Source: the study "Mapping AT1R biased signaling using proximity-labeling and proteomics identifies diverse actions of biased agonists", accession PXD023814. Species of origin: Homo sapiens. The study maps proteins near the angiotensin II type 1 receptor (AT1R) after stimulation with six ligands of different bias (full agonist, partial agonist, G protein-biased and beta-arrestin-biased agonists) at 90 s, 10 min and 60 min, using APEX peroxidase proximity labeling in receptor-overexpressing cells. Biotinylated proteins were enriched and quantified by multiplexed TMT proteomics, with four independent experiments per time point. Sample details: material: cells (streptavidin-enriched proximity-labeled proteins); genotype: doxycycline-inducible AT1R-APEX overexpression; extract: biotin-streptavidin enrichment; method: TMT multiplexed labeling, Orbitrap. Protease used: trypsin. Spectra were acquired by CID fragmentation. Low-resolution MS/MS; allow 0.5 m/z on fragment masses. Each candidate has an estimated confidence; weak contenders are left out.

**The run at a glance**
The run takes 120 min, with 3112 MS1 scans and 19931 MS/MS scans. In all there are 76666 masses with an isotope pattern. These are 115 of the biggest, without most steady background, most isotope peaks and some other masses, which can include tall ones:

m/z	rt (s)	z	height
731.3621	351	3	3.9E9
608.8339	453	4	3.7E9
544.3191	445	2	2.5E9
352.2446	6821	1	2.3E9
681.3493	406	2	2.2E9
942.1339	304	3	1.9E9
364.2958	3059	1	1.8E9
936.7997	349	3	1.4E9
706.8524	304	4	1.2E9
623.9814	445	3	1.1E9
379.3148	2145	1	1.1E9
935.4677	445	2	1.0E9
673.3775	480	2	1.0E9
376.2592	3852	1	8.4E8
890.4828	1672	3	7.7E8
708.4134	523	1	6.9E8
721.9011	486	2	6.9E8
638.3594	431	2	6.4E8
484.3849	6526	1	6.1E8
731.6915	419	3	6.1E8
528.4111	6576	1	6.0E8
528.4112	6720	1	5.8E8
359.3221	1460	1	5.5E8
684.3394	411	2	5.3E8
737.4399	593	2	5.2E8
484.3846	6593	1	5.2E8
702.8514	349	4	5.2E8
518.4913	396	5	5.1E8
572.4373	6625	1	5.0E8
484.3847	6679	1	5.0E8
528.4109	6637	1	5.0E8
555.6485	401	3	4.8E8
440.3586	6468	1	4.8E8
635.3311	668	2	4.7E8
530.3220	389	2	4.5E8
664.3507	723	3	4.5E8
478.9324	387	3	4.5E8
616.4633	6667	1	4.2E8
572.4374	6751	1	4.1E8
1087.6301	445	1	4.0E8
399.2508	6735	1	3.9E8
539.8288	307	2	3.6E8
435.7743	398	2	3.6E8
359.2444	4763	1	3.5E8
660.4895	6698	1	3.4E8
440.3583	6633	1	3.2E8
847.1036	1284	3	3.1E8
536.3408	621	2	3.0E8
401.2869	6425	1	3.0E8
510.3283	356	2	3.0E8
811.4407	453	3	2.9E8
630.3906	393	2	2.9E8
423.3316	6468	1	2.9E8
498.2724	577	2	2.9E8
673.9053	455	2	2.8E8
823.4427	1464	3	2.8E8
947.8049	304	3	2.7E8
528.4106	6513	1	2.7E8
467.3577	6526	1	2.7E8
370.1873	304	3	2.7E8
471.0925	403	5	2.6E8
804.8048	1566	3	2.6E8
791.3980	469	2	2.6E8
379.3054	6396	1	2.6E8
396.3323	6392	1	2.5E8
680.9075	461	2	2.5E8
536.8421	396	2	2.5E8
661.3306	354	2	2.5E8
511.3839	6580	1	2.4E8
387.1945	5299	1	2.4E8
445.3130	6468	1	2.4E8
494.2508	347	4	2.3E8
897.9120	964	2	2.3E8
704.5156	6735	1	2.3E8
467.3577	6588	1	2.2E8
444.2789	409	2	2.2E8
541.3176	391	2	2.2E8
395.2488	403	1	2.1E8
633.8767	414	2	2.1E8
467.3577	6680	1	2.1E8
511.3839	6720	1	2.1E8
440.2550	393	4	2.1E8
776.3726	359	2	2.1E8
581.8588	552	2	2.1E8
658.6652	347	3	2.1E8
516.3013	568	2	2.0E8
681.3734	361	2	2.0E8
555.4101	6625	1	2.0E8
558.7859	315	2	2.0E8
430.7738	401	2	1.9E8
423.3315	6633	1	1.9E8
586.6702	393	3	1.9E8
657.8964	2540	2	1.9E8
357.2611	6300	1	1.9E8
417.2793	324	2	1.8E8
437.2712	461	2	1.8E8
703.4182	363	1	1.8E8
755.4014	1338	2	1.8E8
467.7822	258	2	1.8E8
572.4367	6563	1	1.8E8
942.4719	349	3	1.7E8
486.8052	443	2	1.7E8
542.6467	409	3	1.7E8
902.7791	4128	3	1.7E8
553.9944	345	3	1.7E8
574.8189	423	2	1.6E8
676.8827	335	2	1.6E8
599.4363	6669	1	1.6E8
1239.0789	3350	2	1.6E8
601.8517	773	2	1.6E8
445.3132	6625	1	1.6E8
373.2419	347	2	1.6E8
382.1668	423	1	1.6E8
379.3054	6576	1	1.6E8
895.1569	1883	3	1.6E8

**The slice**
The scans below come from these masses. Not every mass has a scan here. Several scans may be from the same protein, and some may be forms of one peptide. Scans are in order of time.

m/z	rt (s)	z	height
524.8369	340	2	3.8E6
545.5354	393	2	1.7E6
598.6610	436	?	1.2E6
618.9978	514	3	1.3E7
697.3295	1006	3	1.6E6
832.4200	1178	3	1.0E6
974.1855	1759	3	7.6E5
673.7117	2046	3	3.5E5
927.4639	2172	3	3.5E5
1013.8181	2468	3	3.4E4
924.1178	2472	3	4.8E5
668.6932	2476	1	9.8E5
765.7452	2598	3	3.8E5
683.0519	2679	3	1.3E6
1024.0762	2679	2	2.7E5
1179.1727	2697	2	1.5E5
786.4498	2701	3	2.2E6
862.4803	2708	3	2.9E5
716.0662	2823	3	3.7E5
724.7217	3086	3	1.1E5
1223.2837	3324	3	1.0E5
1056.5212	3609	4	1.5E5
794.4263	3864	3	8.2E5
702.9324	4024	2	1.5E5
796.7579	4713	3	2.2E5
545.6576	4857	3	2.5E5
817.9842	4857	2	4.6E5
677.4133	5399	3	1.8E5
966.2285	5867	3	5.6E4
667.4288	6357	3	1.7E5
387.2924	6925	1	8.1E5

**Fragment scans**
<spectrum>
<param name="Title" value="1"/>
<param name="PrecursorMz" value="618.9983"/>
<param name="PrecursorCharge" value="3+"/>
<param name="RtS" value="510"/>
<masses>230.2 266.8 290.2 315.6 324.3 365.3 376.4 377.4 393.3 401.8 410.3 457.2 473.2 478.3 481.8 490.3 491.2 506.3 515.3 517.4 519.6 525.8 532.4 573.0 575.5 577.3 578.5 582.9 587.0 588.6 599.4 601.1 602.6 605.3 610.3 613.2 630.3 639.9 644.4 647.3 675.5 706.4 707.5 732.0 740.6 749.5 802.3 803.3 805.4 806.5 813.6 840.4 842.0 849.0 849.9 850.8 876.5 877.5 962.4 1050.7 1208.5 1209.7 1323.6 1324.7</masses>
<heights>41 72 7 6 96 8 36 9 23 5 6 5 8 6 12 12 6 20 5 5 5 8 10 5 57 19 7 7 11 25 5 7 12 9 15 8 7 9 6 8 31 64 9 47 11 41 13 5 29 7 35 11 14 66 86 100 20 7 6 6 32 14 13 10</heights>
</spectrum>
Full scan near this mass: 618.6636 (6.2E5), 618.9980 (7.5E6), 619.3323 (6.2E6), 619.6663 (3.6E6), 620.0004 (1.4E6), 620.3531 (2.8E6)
Peptide: (tmt)-YLAEVAC(cam)GDDRK(tmt) (99%)
Source protein: 14-3-3 protein theta (YWHAQ, P27348)
Fragment matches:
376.4  y1
532.4  y2
266.8  y2^2+
647.3  y3
324.3  y3^2+
410.3  y5^2+
490.3  y6^2+
525.8  y7^2+
575.5  y8^2+
639.9  y9^2+
675.5  y10^2+
732.0  y11^2+
393.3  b1
506.3  b2
577.3  b3
706.4  b4
805.4  b5
876.5  b6
1208.5  b9
605.3  b9^2+
1323.6  b10
740.6  b11^2+
515.3  y2-17
630.3  y3-17
962.4  y6-17
365.3  a1
478.3  a2
613.2  parent-18^3+
377.4  y1 isotope
578.5  b3 isotope
707.5  b4 isotope
806.5  b5 isotope
877.5  b6 isotope
1209.7  b9 isotope
1324.7  b10 isotope

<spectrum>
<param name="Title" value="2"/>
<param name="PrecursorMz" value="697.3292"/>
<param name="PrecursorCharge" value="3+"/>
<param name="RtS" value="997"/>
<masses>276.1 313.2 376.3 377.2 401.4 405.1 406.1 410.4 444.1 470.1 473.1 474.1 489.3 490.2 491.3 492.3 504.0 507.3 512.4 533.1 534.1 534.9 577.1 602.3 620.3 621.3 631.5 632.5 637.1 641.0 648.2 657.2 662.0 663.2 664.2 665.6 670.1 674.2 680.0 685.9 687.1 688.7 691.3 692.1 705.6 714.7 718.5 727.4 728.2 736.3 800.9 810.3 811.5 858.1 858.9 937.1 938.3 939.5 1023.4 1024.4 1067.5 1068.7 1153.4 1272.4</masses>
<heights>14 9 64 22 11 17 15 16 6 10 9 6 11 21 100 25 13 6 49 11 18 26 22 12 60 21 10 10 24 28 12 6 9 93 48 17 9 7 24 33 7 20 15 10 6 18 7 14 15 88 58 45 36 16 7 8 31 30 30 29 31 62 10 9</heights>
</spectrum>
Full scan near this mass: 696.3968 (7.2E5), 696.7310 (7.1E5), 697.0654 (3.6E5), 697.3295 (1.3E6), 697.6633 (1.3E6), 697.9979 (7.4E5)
Peptide: none found

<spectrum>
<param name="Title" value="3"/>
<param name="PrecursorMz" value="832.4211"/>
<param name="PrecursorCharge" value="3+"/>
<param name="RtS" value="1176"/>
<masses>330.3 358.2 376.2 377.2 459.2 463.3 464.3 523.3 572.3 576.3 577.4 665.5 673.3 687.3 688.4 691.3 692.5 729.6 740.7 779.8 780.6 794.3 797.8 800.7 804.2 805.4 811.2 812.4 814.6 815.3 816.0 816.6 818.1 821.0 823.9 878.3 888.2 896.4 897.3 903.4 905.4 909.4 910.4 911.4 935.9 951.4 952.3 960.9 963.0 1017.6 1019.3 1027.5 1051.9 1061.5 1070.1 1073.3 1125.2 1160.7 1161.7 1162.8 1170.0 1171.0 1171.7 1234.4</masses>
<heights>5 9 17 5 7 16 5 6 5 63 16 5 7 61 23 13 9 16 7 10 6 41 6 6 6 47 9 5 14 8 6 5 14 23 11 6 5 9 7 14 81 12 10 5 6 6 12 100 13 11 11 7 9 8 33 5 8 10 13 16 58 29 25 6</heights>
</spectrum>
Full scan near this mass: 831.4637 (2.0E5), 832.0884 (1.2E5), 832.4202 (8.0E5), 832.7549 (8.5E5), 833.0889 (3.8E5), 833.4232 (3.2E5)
Peptide: unassigned

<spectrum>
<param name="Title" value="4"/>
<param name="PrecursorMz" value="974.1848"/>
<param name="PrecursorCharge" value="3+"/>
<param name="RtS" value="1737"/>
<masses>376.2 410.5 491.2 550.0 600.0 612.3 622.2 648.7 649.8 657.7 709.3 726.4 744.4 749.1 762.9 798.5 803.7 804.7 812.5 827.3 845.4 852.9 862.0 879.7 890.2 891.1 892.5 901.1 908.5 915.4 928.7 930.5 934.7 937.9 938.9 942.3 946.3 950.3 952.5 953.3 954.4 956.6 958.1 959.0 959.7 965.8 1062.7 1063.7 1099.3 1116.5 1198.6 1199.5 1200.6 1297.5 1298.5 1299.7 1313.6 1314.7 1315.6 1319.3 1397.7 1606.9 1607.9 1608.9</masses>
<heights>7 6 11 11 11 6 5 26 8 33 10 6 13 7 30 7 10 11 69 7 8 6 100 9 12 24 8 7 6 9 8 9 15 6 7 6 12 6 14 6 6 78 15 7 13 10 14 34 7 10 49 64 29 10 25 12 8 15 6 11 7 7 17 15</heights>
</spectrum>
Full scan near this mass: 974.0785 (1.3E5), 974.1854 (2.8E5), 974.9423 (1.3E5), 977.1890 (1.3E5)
Peptide: (tmt)-LPGDHSYVSQ(deam)PLVVPADQQLEIER (70%)
Source protein: Protein FAM171A1 (FAM171A1, Q5VUB5), if the peptide is right
Fragment matches:
915.4  y7
1198.6  y10
600.0  y10^2+
1606.9  y14
612.3  b4
550.0  b8^2+
1314.7  b10
657.7  b10^2+
762.9  b12^2+
812.5  b13^2+
862.0  b14^2+
946.3  b16^2+
952.5  y17-18^2+
852.9  b14-18^2+
803.7  b13-18^2+ or y14^2+
1297.5  y11 or b10-17
1315.6  b10 isotope

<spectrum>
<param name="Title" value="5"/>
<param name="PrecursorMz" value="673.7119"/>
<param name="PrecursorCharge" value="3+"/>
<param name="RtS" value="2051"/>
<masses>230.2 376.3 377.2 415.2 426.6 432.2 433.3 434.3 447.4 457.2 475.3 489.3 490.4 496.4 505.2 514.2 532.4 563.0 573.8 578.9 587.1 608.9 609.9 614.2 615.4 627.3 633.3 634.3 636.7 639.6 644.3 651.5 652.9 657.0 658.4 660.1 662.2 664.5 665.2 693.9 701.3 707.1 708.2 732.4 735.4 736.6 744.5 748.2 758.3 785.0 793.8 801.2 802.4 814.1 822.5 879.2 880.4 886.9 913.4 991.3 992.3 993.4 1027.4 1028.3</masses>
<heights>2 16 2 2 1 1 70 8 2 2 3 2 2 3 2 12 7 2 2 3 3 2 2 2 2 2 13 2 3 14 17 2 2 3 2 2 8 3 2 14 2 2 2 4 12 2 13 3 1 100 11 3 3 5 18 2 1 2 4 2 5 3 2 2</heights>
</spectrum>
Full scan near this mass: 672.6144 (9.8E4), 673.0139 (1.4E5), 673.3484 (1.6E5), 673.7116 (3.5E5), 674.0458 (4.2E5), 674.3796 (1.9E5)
Peptide: (tmt)-DQVELVENMVTVGK(tmt) (99%)
Source protein: Adenosine 5'-monophosphoramidase HINT3 (HINT3, Q9NQE9)
Fragment matches:
376.3  y1
433.3  y2
532.4  y3
633.3  y4
732.4  y5
913.4  b6
578.9  b8^2+
644.3  b9^2+
693.9  b10^2+
744.5  b11^2+
793.8  b12^2+
822.5  b13^2+
514.2  y3-18
735.4  b11-18^2+
785.0  b12-18^2+
377.2  y1 isotope
434.3  y2 isotope
634.3  y4 isotope

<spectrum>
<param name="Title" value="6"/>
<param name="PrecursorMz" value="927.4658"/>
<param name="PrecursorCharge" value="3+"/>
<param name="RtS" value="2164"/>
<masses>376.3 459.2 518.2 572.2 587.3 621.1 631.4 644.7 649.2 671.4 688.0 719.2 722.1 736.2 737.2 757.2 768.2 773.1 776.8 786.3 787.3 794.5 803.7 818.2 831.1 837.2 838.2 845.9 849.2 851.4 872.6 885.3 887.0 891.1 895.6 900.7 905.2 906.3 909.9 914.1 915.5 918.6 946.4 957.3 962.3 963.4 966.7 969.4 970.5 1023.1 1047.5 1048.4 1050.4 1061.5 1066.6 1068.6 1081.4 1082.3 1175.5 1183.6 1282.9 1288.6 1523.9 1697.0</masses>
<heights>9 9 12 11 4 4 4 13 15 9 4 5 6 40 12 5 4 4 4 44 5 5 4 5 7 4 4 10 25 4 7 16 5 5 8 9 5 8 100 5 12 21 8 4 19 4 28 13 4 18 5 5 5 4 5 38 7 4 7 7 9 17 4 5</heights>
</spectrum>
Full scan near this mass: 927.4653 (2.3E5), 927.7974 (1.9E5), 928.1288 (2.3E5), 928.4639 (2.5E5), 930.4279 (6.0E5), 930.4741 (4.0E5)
Peptide: (tmt)-ELSQMQTQISETNVILSMDNNR (99%)
Source protein: Keratin, type II cytoskeletal 1 (KRT1, P04264) (or a close relative), a common contaminant
Fragment matches:
518.2  y4
649.2  y5
736.2  y6
849.2  y7
962.3  y8
1061.5  y9
818.2  b5
946.4  b6
1288.6  b9
644.7  b9^2+
909.9  b14^2+
966.7  b15^2+
1023.1  b16^2+
1066.6  b17^2+
719.2  y6-17
851.4  b13-18^2+
900.7  b14-18^2+
737.2  y6 isotope
963.4  y8 isotope

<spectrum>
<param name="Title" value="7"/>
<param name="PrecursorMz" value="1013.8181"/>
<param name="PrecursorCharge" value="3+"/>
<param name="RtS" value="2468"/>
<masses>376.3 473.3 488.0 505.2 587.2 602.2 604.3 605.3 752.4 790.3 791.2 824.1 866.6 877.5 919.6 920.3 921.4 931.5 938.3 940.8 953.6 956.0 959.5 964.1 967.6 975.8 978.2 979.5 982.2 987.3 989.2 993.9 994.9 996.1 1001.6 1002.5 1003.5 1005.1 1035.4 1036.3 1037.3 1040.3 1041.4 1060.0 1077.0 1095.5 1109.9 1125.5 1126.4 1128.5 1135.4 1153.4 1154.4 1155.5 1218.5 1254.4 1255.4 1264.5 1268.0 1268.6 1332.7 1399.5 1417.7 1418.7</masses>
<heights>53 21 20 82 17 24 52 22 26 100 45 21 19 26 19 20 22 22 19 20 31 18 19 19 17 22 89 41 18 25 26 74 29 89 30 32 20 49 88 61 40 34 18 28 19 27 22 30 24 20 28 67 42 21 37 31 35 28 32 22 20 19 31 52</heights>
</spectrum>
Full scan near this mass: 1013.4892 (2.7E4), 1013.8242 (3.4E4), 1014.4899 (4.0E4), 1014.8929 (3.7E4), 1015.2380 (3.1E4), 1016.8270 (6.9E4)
Peptide: (tmt)-VC(cam)QEMYLTYGDGEEVGGMWVEK(tmt) selected as M+1 (55%); alternatively (tmt)-VC(cam)Q(deam)EMYLTYGDGEEVGGMWVEK(tmt) (5%)
Either deamidation, or the instrument picked a heavier isotope.
Source protein: Cytoplasmic dynein 1 heavy chain 1 (DYNC1H1, Q14204), if the peptide is right
Fragment matches (best match):
376.3  y1
505.2  y2
604.3  y3
790.3  y4
921.4  y5
978.2  y6
1035.4  y7
877.5  b5
1040.3  b6
1153.4  b7
1254.4  b8
1417.7  b9
824.1  b12^2+
1002.5  b15^2+
1218.5  b19^2+
1268.0  b20^2+
587.2  y3-17
1135.4  b7-18
1399.5  b9-18
1125.5  b18^2+ or a7
605.3  y3 isotope
791.2  y4 isotope
1036.3  y7 isotope
1041.4  b6 isotope
1154.4  b7 isotope

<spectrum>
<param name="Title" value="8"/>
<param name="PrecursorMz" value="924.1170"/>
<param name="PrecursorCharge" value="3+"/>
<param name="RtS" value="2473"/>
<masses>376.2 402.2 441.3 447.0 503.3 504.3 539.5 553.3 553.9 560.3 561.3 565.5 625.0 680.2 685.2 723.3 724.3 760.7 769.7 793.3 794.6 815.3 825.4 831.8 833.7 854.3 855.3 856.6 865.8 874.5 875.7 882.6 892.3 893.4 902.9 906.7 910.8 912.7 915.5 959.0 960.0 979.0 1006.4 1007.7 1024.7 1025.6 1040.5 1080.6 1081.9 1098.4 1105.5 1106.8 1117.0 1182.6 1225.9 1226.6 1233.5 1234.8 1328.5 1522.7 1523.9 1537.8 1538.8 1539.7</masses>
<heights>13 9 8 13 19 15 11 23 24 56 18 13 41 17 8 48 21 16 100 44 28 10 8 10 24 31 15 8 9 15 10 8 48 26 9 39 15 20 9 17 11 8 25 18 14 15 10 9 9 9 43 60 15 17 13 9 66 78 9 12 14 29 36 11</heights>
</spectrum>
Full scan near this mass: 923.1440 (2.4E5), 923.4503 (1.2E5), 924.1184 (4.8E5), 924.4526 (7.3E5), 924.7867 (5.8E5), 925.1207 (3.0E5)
Peptide: (tmt)-DGDYIVNVQPIDDGWMYGTVQR (99%)
Source protein: Isoform 2 of Nebulette (NEBL, O76041-2) (or a close relative)
Fragment matches:
402.2  y3
503.3  y4
560.3  y5
723.3  y6
854.3  y7
1040.5  y8
769.7  y13^2+
833.7  y14^2+
680.2  b4
793.3  b5
892.3  b6
1006.4  b7
1105.5  b8
1233.5  b9
865.8  b14^2+
959.0  b15^2+
1024.7  b16^2+
1234.8  b20^2+
561.3  y5 isotope
724.3  y6 isotope
855.3  y7 isotope
893.4  b6 isotope

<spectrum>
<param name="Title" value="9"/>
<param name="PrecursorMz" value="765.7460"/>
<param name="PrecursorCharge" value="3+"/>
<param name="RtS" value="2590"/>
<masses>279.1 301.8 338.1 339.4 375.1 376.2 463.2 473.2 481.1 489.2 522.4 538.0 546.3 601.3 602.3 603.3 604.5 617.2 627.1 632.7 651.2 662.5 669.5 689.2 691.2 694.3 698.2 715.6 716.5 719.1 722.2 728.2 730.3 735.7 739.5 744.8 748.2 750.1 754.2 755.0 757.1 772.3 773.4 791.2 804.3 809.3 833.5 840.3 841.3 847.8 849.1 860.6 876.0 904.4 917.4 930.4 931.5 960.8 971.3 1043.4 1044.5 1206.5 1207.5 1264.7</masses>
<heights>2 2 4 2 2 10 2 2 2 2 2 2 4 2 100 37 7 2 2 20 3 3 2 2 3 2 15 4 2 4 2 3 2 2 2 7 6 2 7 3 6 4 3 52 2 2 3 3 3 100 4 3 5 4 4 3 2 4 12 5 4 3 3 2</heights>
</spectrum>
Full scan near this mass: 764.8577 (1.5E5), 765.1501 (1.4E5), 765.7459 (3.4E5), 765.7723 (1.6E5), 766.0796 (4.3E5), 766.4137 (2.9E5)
Peptide: (tmt)-TDIELEIYGMEGIPEK(tmt) (99%)
Source protein: BUB3-interacting and GLEBS motif-containing protein ZNF207 (ZNF207, O43670)
Fragment matches:
376.2  y1
602.3  y3
715.6  y4
772.3  y5
804.3  y12^2+
930.4  b6
1043.4  b7
1206.5  b8
632.7  b9^2+
791.2  b12^2+
847.8  b13^2+
698.2  b10^2+ or y4-17
603.3  y3 isotope
716.5  y4 isotope
931.5  b6 isotope
1044.5  b7 isotope

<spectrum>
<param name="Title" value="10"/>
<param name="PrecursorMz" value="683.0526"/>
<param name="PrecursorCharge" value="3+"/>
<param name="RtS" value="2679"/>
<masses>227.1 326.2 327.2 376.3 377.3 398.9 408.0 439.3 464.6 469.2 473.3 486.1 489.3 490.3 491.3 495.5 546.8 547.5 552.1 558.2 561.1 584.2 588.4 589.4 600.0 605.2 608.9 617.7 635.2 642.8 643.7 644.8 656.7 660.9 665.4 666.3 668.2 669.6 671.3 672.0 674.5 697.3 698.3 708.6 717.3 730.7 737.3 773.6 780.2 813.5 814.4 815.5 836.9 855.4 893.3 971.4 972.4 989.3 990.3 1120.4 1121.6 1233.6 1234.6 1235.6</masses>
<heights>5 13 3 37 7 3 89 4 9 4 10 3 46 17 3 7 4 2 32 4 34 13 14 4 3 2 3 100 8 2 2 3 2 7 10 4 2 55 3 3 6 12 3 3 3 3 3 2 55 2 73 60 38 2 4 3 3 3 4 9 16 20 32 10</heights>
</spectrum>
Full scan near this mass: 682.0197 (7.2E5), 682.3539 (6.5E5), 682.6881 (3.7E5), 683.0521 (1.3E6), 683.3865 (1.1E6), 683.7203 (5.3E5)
Peptide: (tmt)-ELDTVDSMIPEVIK(tmt) (99%)
Source protein: Multidrug resistance-associated protein 1 (ABCC1, P33527)
Fragment matches:
376.3  y1
489.3  y2
588.4  y3
717.3  y4
814.4  y5
408.0  y5^2+
464.6  y6^2+
989.3  b7
1120.4  b8
561.1  b8^2+
1233.6  b9
617.7  b9^2+
780.2  b12^2+
836.9  b13^2+
971.4  b7-18
656.7  b10-18^2+
377.3  y1 isotope
490.3  y2 isotope
589.4  y3 isotope

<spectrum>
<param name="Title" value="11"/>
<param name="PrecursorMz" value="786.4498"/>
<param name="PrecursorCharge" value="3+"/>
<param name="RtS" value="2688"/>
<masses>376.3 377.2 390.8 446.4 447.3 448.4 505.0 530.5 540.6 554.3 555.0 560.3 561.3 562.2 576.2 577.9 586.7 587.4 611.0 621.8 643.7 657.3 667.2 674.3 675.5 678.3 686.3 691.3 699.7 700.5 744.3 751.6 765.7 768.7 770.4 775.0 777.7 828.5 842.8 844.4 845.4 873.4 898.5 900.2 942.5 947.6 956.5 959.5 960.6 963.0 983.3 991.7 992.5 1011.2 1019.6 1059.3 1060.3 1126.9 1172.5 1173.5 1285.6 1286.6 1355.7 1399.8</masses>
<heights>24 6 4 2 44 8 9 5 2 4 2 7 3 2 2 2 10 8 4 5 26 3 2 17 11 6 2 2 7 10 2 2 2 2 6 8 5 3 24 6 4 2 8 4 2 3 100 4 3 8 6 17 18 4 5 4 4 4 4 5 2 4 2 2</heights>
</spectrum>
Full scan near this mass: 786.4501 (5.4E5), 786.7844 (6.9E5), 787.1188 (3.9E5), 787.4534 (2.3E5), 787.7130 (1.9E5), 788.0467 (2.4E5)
Peptide: (tmt)-INESAEGEIIIDGINIAK(tmt) (99%)
Source protein: Multidrug resistance-associated protein 1 (ABCC1, P33527)
Fragment matches:
376.3  y1
447.3  y2
560.3  y3
674.3  y4
844.4  y6
959.5  y7
744.3  b5
873.4  b6
1172.5  b9
586.7  b9^2+
1285.6  b10
643.7  b10^2+
956.5  b16^2+
991.7  b17^2+
842.8  y14^2+ or b14^2+
377.2  y1 isotope
448.4  y2 isotope
561.3  y3 isotope
960.6  y7 isotope

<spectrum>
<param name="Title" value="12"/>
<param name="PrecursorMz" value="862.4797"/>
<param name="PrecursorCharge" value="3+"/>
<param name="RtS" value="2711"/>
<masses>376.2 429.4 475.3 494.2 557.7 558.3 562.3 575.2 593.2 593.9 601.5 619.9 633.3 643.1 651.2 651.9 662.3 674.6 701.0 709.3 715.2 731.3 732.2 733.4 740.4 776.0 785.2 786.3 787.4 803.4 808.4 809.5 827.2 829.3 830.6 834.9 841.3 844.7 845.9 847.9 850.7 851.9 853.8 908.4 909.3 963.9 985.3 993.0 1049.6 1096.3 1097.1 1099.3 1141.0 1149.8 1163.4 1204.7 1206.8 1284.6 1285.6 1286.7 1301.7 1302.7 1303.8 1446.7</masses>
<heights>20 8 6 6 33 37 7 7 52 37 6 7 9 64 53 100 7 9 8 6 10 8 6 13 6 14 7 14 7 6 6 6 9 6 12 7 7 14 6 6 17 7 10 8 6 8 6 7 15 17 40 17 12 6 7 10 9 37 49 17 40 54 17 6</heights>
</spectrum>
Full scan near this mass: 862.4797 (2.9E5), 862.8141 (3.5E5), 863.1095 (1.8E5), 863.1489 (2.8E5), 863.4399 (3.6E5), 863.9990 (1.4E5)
Peptide: (tmt)-DQLEAAQEAVPPADIVFSVK(tmt) (99%)
Source protein: Chondroitin sulfate proteoglycan 4 (CSPG4, Q6UVK1)
Fragment matches:
376.2  y1
475.3  y2
562.3  y3
709.3  y4
808.4  y5
1204.7  y9
1301.7  y10
651.2  y10^2+
701.0  y11^2+
715.2  b4
786.3  b5
429.4  b6^2+
985.3  b7
557.7  b8^2+
1284.6  b10
643.1  b10^2+
558.3  a3
731.3  b12-18^2+ or b12-17^2+
787.4  b5 isotope

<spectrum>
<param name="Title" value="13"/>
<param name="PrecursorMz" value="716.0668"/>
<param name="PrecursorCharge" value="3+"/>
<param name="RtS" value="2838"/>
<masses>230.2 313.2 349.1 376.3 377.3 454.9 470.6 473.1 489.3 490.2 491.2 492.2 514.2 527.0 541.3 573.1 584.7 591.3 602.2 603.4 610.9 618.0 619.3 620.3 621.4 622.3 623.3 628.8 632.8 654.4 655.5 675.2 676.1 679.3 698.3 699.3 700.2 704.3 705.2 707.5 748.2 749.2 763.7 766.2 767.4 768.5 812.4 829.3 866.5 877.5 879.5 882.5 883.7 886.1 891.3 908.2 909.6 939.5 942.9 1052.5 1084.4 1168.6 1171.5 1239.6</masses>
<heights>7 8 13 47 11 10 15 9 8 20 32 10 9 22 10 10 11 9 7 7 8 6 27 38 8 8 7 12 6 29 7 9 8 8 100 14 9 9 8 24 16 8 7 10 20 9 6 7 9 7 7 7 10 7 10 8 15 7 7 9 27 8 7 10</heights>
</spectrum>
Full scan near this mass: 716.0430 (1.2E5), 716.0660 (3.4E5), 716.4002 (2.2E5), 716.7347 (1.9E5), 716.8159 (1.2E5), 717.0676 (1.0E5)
Peptide: (tmt)-LVVIIDGLDAC(cam)EQDK(tmt) (99%)
Source protein: Kinase D-interacting substrate of 220 kDa (KIDINS220, Q9ULH0)
Fragment matches:
376.3  y1
491.2  y2
619.3  y3
748.2  y4
908.2  y5
490.2  y6^2+
632.8  y9^2+
541.3  b3
654.4  b4
767.4  b5
882.5  b6
939.5  b7
1052.5  b8
527.0  b8^2+
620.3  b10^2+
886.1  b14^2+
473.1  y2-18
602.2  y3-17
891.3  y5-17
610.9  b10-18^2+
377.3  y1 isotope
492.2  y2 isotope
655.5  b4 isotope
749.2  y4 isotope
768.5  b5 isotope

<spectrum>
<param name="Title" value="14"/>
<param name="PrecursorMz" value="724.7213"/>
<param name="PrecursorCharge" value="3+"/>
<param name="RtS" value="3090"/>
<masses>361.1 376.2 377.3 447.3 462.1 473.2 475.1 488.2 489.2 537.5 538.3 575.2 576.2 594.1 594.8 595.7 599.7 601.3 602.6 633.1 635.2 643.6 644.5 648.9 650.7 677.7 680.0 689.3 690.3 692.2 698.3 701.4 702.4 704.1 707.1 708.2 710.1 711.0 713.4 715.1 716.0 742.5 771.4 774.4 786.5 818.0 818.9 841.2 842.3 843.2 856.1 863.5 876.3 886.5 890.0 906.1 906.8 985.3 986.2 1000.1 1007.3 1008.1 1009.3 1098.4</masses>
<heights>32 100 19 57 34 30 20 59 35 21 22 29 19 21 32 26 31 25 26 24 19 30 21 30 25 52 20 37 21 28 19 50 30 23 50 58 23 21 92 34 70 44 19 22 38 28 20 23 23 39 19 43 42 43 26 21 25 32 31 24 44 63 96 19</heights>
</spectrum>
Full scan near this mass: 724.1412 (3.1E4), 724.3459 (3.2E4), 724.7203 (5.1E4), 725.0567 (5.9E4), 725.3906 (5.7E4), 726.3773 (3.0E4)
Peptide: (tmt)-MTSTPETLLEEIEAK(tmt), carrying a sodium ion in place of a proton (+21.982 Da) at an undetermined site (90%)
Source protein: Regulator of nonsense transcripts 3B (UPF3B, Q9BZI7)
Fragment matches:
376.2  y1
447.3  y2
689.3  y4
648.9  y9^2+
713.4  y10^2+
856.1  y13^2+
906.8  y14^2+
361.1  b1
462.1  b2
876.3  b6
602.6  b9^2+
677.7  b10^2+
742.5  b11^2+
863.5  b13^2+
890.0  b14-18^2+
377.3  y1 isotope
690.3  y4 isotope

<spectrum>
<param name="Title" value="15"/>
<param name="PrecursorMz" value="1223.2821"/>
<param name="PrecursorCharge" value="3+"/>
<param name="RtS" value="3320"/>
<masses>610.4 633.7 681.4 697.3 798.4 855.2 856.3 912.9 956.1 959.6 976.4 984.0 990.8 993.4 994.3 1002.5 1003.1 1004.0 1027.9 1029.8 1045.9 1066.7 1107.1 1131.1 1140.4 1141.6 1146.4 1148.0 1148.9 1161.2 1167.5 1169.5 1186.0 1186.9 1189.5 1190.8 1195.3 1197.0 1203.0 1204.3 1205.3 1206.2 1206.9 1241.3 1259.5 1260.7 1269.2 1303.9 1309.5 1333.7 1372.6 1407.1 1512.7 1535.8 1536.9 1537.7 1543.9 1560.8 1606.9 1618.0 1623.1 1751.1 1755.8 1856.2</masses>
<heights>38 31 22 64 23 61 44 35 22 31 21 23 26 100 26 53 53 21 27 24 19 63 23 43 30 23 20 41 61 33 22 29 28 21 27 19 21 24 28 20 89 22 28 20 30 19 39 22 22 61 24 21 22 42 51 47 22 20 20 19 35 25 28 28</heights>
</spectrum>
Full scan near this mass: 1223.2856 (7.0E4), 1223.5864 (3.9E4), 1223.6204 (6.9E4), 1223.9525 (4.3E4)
Peptide: (tmt)-EESFRDPAEVLGTGAEVDYLEQFGTSSFK(tmt) selected as M+1 (90%); alternatively (tmt)-EESFRDPAEVLGTGAEVDYLEQ(deam)FGTSSFK(tmt) (10%)
Either deamidation, or the instrument picked a heavier isotope.
Source protein: Transforming acidic coiled-coil-containing protein 3 (TACC3, Q9Y6A5)
Fragment matches (best match):
610.4  y3
697.3  y4
798.4  y5
855.2  y6
1002.5  y7
1259.5  y9
1372.6  y10
1535.8  y11
1189.5  y20^2+
993.4  b6
959.6  b16^2+
1066.7  b18^2+
1148.0  b19^2+
1269.2  b21^2+
1407.1  b23^2+
976.4  b6-17
994.3  b6 isotope
1260.7  y9 isotope

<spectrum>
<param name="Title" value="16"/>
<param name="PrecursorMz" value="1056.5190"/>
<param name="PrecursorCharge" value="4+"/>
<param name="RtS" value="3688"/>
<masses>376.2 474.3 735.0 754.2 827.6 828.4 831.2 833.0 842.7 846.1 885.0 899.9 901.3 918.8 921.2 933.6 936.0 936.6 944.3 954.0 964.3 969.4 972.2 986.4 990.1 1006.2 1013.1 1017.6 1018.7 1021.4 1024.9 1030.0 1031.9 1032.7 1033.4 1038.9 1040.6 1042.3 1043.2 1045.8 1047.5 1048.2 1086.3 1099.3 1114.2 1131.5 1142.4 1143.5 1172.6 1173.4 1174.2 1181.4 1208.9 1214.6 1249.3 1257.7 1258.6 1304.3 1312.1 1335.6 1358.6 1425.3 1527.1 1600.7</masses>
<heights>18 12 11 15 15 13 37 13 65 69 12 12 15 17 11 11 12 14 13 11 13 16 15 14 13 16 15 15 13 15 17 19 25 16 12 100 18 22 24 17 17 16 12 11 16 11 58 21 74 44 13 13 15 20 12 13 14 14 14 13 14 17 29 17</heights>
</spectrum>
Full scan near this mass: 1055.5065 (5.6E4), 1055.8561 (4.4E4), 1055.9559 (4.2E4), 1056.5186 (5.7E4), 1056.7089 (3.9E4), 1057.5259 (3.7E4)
Peptide: (tmt)-VM(ox)YDFAAEPGNNELTVNEGEIITITNPDVGGGWLEGR (90%)
Source protein: Sorting nexin-9 (SNX9, Q9Y5X1)
Fragment matches:
474.3  y4
831.2  y8
1142.4  y11
964.3  y18^2+
1114.2  y21^2+
754.2  b4
901.3  b5
972.2  b6
1172.6  b8
944.3  a6
842.7  y16^2+ or b13^2+
1143.5  y11 isotope
1173.4  b8 isotope

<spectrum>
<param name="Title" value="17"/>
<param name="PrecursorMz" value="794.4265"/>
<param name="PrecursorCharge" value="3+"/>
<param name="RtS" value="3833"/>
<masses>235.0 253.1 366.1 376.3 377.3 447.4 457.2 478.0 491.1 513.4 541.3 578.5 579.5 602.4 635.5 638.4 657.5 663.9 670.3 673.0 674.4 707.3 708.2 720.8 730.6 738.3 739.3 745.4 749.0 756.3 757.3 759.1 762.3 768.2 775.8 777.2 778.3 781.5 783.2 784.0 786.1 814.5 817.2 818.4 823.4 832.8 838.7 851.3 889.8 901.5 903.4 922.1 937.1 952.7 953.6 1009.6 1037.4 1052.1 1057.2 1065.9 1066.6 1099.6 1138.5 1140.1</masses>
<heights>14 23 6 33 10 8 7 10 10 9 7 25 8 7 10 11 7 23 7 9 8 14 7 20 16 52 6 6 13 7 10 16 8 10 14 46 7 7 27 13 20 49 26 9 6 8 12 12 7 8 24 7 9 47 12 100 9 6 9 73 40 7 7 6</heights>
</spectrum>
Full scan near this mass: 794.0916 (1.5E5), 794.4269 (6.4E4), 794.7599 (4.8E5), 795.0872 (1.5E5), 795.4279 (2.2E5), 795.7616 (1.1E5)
Peptide: (tmt)-NLEAVETLGSTSVIC(cam)SDK(tmt) (99%)
Source protein: Potassium-transporting ATPase alpha chain 1 (ATP4A, P20648)
Fragment matches:
376.3  y1
491.1  y2
578.5  y3
738.3  y4
851.3  y5
1037.4  y7
1138.5  y8
749.0  y12^2+
457.2  b2
657.5  b4
756.3  b5
1099.6  b8
673.0  b11^2+
663.9  b11-18^2+
937.1  b16-18^2+
377.3  y1 isotope
579.5  y3 isotope
739.3  y4 isotope

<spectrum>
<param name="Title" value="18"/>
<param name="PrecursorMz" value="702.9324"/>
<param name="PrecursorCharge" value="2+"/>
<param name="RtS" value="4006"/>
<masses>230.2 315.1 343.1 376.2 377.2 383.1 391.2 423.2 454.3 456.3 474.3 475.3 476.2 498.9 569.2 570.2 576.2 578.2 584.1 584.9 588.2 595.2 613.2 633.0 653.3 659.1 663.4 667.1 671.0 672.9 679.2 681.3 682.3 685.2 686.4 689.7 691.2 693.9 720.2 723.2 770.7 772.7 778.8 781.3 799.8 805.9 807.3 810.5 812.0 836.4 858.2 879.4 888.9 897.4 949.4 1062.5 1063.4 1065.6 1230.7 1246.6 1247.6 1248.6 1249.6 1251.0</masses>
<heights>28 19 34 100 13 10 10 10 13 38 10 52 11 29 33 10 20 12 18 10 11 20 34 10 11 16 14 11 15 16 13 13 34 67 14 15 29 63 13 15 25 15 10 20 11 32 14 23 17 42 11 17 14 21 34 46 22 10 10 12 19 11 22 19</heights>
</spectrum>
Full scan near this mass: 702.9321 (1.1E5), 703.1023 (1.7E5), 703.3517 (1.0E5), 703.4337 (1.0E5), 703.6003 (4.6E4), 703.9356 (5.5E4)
Peptide: (tmt)-ILLLQSWFR (99%)
Source protein: Unconventional myosin-IXb (MYO9B, Q13459)
Fragment matches:
595.2  y4
723.2  y5
836.4  y6
949.4  y7
475.3  y7^2+
1062.5  y8
343.1  b1
456.3  b2
569.2  b3
682.3  b4
810.5  b5
897.4  b6
1230.7  b8
578.2  y4-17
879.4  b6-18
1065.6  b7-18
315.1  a1
693.9  parent-18^2+
570.2  b3 isotope
1063.4  y8 isotope

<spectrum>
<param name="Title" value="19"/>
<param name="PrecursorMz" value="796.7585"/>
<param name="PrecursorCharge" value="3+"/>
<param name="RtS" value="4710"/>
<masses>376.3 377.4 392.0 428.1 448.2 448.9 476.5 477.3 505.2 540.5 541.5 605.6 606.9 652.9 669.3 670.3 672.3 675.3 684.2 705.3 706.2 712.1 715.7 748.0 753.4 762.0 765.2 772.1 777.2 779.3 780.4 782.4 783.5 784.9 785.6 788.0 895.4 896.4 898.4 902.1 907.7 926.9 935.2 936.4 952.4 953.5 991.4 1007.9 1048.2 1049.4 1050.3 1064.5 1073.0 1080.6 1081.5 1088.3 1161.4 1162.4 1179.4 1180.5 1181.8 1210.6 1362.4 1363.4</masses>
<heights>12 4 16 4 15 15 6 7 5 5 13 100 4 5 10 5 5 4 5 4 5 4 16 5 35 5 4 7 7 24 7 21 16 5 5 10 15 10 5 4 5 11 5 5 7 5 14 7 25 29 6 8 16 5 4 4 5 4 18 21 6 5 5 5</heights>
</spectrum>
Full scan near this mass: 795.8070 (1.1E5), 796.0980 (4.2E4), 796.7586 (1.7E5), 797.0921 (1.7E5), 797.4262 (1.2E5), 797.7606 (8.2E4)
Peptide: (tmt)-TPIQILGQEPDAEMVEYLI (90%)
Source protein: Angiomotin (AMOT, Q4VCS5)
Fragment matches:
1179.4  y10
428.1  b2
669.3  b4
782.4  b5
895.4  b6
448.2  b6^2+
952.4  b7
1080.6  b8
605.6  b9^2+
926.9  b15^2+
991.4  b16^2+
1073.0  b17^2+
670.3  b4 isotope
953.5  b7 isotope
1081.5  b8 isotope

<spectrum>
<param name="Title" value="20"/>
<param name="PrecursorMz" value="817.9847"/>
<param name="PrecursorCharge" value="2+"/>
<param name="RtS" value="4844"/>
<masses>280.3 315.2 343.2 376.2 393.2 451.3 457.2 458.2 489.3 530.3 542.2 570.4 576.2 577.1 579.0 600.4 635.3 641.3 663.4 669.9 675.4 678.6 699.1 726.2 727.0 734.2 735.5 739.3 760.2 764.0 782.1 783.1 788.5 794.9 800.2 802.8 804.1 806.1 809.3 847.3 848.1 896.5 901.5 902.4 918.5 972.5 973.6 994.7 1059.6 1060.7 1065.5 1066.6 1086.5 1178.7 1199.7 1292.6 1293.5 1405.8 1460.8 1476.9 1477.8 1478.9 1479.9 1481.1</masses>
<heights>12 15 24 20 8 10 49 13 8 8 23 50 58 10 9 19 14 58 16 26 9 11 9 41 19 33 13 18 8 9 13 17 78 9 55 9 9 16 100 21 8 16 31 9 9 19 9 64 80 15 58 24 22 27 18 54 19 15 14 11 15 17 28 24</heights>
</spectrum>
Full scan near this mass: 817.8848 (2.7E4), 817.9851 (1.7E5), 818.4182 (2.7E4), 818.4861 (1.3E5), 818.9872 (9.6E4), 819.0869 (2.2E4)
Peptide: (tmt)-LNLAFIANLFNR (99%)
Source protein: Plastin-2 (LCP1, P13796)
Fragment matches:
663.4  y5
734.2  y6
847.3  y7
994.7  y8
1065.5  y9
1178.7  y10
1292.6  y11
343.2  b1
457.2  b2
570.4  b3
641.3  b4
788.5  b5
901.5  b6
972.5  b7
1086.5  b8
1199.7  b9
1460.8  b11
315.2  a1
542.2  a3
458.2  b2 isotope
848.1  y7 isotope
902.4  b6 isotope
973.6  b7 isotope
1066.6  y9 isotope
1293.5  y11 isotope

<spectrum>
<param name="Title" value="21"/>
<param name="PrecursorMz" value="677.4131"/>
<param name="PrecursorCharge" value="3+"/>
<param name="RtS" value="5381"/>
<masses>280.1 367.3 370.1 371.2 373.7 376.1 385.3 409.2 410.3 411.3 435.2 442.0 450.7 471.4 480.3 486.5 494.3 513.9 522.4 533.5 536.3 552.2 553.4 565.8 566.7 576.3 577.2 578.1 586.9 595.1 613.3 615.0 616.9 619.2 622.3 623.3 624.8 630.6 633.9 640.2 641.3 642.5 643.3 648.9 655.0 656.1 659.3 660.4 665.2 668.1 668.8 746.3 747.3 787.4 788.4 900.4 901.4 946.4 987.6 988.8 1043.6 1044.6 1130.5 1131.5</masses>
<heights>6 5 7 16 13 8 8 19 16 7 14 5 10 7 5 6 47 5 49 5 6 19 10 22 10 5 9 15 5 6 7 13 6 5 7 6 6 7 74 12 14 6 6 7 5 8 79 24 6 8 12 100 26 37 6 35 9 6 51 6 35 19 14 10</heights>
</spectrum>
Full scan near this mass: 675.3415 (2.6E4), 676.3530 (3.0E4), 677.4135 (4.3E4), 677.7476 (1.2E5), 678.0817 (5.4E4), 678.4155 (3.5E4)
Peptide: (tmt)-PLLSFISPSIPITFLR (99%)
Source protein: Importin subunit alpha-3 (KPNA4, O00629) (or a close relative)
Fragment matches:
435.2  y3
536.3  y4
746.3  y6
373.7  y6^2+
946.4  y8
1043.6  y9
522.4  y9^2+
1130.5  y10
565.8  y10^2+
640.2  b4
787.4  b5
900.4  b6
450.7  b6^2+
987.6  b7
494.3  b7^2+
577.2  b9-18^2+
633.9  b10-18^2+
747.3  y6 isotope
788.4  b5 isotope
901.4  b6 isotope
988.8  b7 isotope
1044.6  y9 isotope
1131.5  y10 isotope

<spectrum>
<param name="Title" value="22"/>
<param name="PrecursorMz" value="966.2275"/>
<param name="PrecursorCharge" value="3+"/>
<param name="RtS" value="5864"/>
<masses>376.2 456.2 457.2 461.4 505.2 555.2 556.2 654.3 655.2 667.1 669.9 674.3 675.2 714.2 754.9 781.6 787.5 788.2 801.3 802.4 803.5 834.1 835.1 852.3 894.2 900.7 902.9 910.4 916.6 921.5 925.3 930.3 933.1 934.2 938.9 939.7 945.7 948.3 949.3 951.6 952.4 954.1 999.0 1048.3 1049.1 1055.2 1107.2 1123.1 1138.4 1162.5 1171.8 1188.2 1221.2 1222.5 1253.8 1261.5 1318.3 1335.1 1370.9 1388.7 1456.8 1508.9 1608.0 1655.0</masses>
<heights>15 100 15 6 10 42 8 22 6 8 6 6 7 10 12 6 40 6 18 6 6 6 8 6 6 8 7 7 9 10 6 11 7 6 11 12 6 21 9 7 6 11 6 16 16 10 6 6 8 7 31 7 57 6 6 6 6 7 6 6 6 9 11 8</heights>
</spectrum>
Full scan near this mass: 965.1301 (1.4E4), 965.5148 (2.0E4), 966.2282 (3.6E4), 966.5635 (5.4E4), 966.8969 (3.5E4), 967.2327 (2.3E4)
Peptide: (tmt)-IIFALPGNPVSAVVTC(cam)NLFVVPALR (90%)
Source protein: Gephyrin (GPHN, Q9NQX3)
Fragment matches:
555.2  y5
654.3  y6
801.3  y7
1388.7  y12
921.5  y17^2+
674.3  b4
787.5  b5
1508.9  b13
754.9  b13^2+
1608.0  b14
1048.3  b18^2+
1171.8  b20^2+
456.2  y4 or b2
1221.2  y23^2+ or b21^2+
556.2  y5 isotope
655.2  y6 isotope
802.4  y7 isotope

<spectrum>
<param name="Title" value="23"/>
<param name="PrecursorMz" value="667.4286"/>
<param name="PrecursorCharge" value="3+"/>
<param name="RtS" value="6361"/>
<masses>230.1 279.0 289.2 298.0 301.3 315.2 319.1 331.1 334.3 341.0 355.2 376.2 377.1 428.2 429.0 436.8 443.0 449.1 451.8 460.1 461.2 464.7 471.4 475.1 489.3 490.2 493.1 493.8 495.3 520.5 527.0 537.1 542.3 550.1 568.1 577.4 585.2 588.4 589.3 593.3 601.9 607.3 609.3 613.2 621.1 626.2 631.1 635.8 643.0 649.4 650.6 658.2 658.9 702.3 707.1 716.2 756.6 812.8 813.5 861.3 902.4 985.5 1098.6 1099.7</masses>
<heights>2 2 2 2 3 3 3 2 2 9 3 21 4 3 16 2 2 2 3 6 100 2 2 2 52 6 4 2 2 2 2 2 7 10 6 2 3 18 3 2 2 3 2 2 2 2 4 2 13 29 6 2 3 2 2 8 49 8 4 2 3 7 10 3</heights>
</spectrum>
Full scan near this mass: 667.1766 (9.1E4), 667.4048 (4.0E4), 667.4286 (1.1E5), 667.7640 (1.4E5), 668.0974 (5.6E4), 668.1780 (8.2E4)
Peptide: (tmt)-PYLVLGLLWQVIK(tmt) (99%)
Source protein: Plastin-2 (LCP1, P13796)
Fragment matches:
376.2  y1
489.3  y2
588.4  y3
716.2  y4
902.4  y5
451.8  y5^2+
985.5  b7
1098.6  b8
550.1  b8^2+
643.0  b9^2+
756.6  b11^2+
812.8  b12^2+
377.1  y1 isotope
589.3  y3 isotope
1099.7  b8 isotope

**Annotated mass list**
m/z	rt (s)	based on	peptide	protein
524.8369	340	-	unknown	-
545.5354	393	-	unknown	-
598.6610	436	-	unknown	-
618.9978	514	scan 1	(tmt)-YLAEVAC(cam)GDDRK(tmt)	YWHAQ
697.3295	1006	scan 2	unknown	-
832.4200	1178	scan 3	unknown	-
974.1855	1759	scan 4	(tmt)-LPGDHSYVSQ(deam)PLVVPADQQLEIER (uncertain)	FAM171A1, if the peptide is right
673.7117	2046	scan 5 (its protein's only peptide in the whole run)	(tmt)-DQVELVENMVTVGK(tmt)	HINT3 (rests on one peptide)
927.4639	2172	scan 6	(tmt)-ELSQMQTQISETNVILSMDNNR	KRT1 (or a close relative), a contaminant
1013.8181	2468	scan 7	(tmt)-VC(cam)QEMYLTYGDGEEVGGMWVEK(tmt) selected as M+1 (uncertain)	DYNC1H1, if the peptide is right
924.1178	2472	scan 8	(tmt)-DGDYIVNVQPIDDGWMYGTVQR	NEBL (or a close relative)
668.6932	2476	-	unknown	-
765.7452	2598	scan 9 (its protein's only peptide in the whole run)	(tmt)-TDIELEIYGMEGIPEK(tmt)	ZNF207 (rests on one peptide)
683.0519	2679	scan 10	(tmt)-ELDTVDSMIPEVIK(tmt)	ABCC1
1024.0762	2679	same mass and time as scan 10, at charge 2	(tmt)-ELDTVDSMIPEVIK(tmt)	ABCC1
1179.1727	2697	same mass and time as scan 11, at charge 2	(tmt)-INESAEGEIIIDGINIAK(tmt)	ABCC1
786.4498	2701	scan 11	(tmt)-INESAEGEIIIDGINIAK(tmt)	ABCC1
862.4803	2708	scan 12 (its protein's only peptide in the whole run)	(tmt)-DQLEAAQEAVPPADIVFSVK(tmt)	CSPG4 (rests on one peptide)
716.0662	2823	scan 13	(tmt)-LVVIIDGLDAC(cam)EQDK(tmt)	KIDINS220
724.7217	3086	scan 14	(tmt)-MTSTPETLLEEIEAK(tmt) with a sodium ion in place of a proton (+21.982 Da); the site is not settled	UPF3B
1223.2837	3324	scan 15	(tmt)-EESFRDPAEVLGTGAEVDYLEQFGTSSFK(tmt) selected as M+1	TACC3
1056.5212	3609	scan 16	(tmt)-VM(ox)YDFAAEPGNNELTVNEGEIITITNPDVGGGWLEGR	SNX9
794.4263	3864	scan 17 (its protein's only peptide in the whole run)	(tmt)-NLEAVETLGSTSVIC(cam)SDK(tmt)	ATP4A (rests on one peptide)
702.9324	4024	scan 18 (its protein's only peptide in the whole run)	(tmt)-ILLLQSWFR	MYO9B (rests on one peptide)
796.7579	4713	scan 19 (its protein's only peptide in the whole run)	(tmt)-TPIQILGQEPDAEMVEYLI	AMOT (rests on one peptide)
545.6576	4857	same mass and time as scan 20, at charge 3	(tmt)-LNLAFIANLFNR	LCP1
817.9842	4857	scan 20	(tmt)-LNLAFIANLFNR	LCP1
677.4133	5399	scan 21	(tmt)-PLLSFISPSIPITFLR	KPNA4 (or a close relative)
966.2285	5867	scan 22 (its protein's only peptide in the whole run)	(tmt)-IIFALPGNPVSAVVTC(cam)NLFVVPALR	GPHN (rests on one peptide)
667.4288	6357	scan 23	(tmt)-PYLVLGLLWQVIK(tmt)	LCP1
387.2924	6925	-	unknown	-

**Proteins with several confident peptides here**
- Scans 10 and 11: 2 peptides of Multidrug resistance-associated protein 1 (ABCC1, P33527). These scans cover residues 1079-1092 and 1343-1360 of its 1531 residues.
- Scans 20 and 23: 2 peptides of Plastin-2 (LCP1, P13796). These scans cover residues 221-233 and 362-373 of its 627 residues.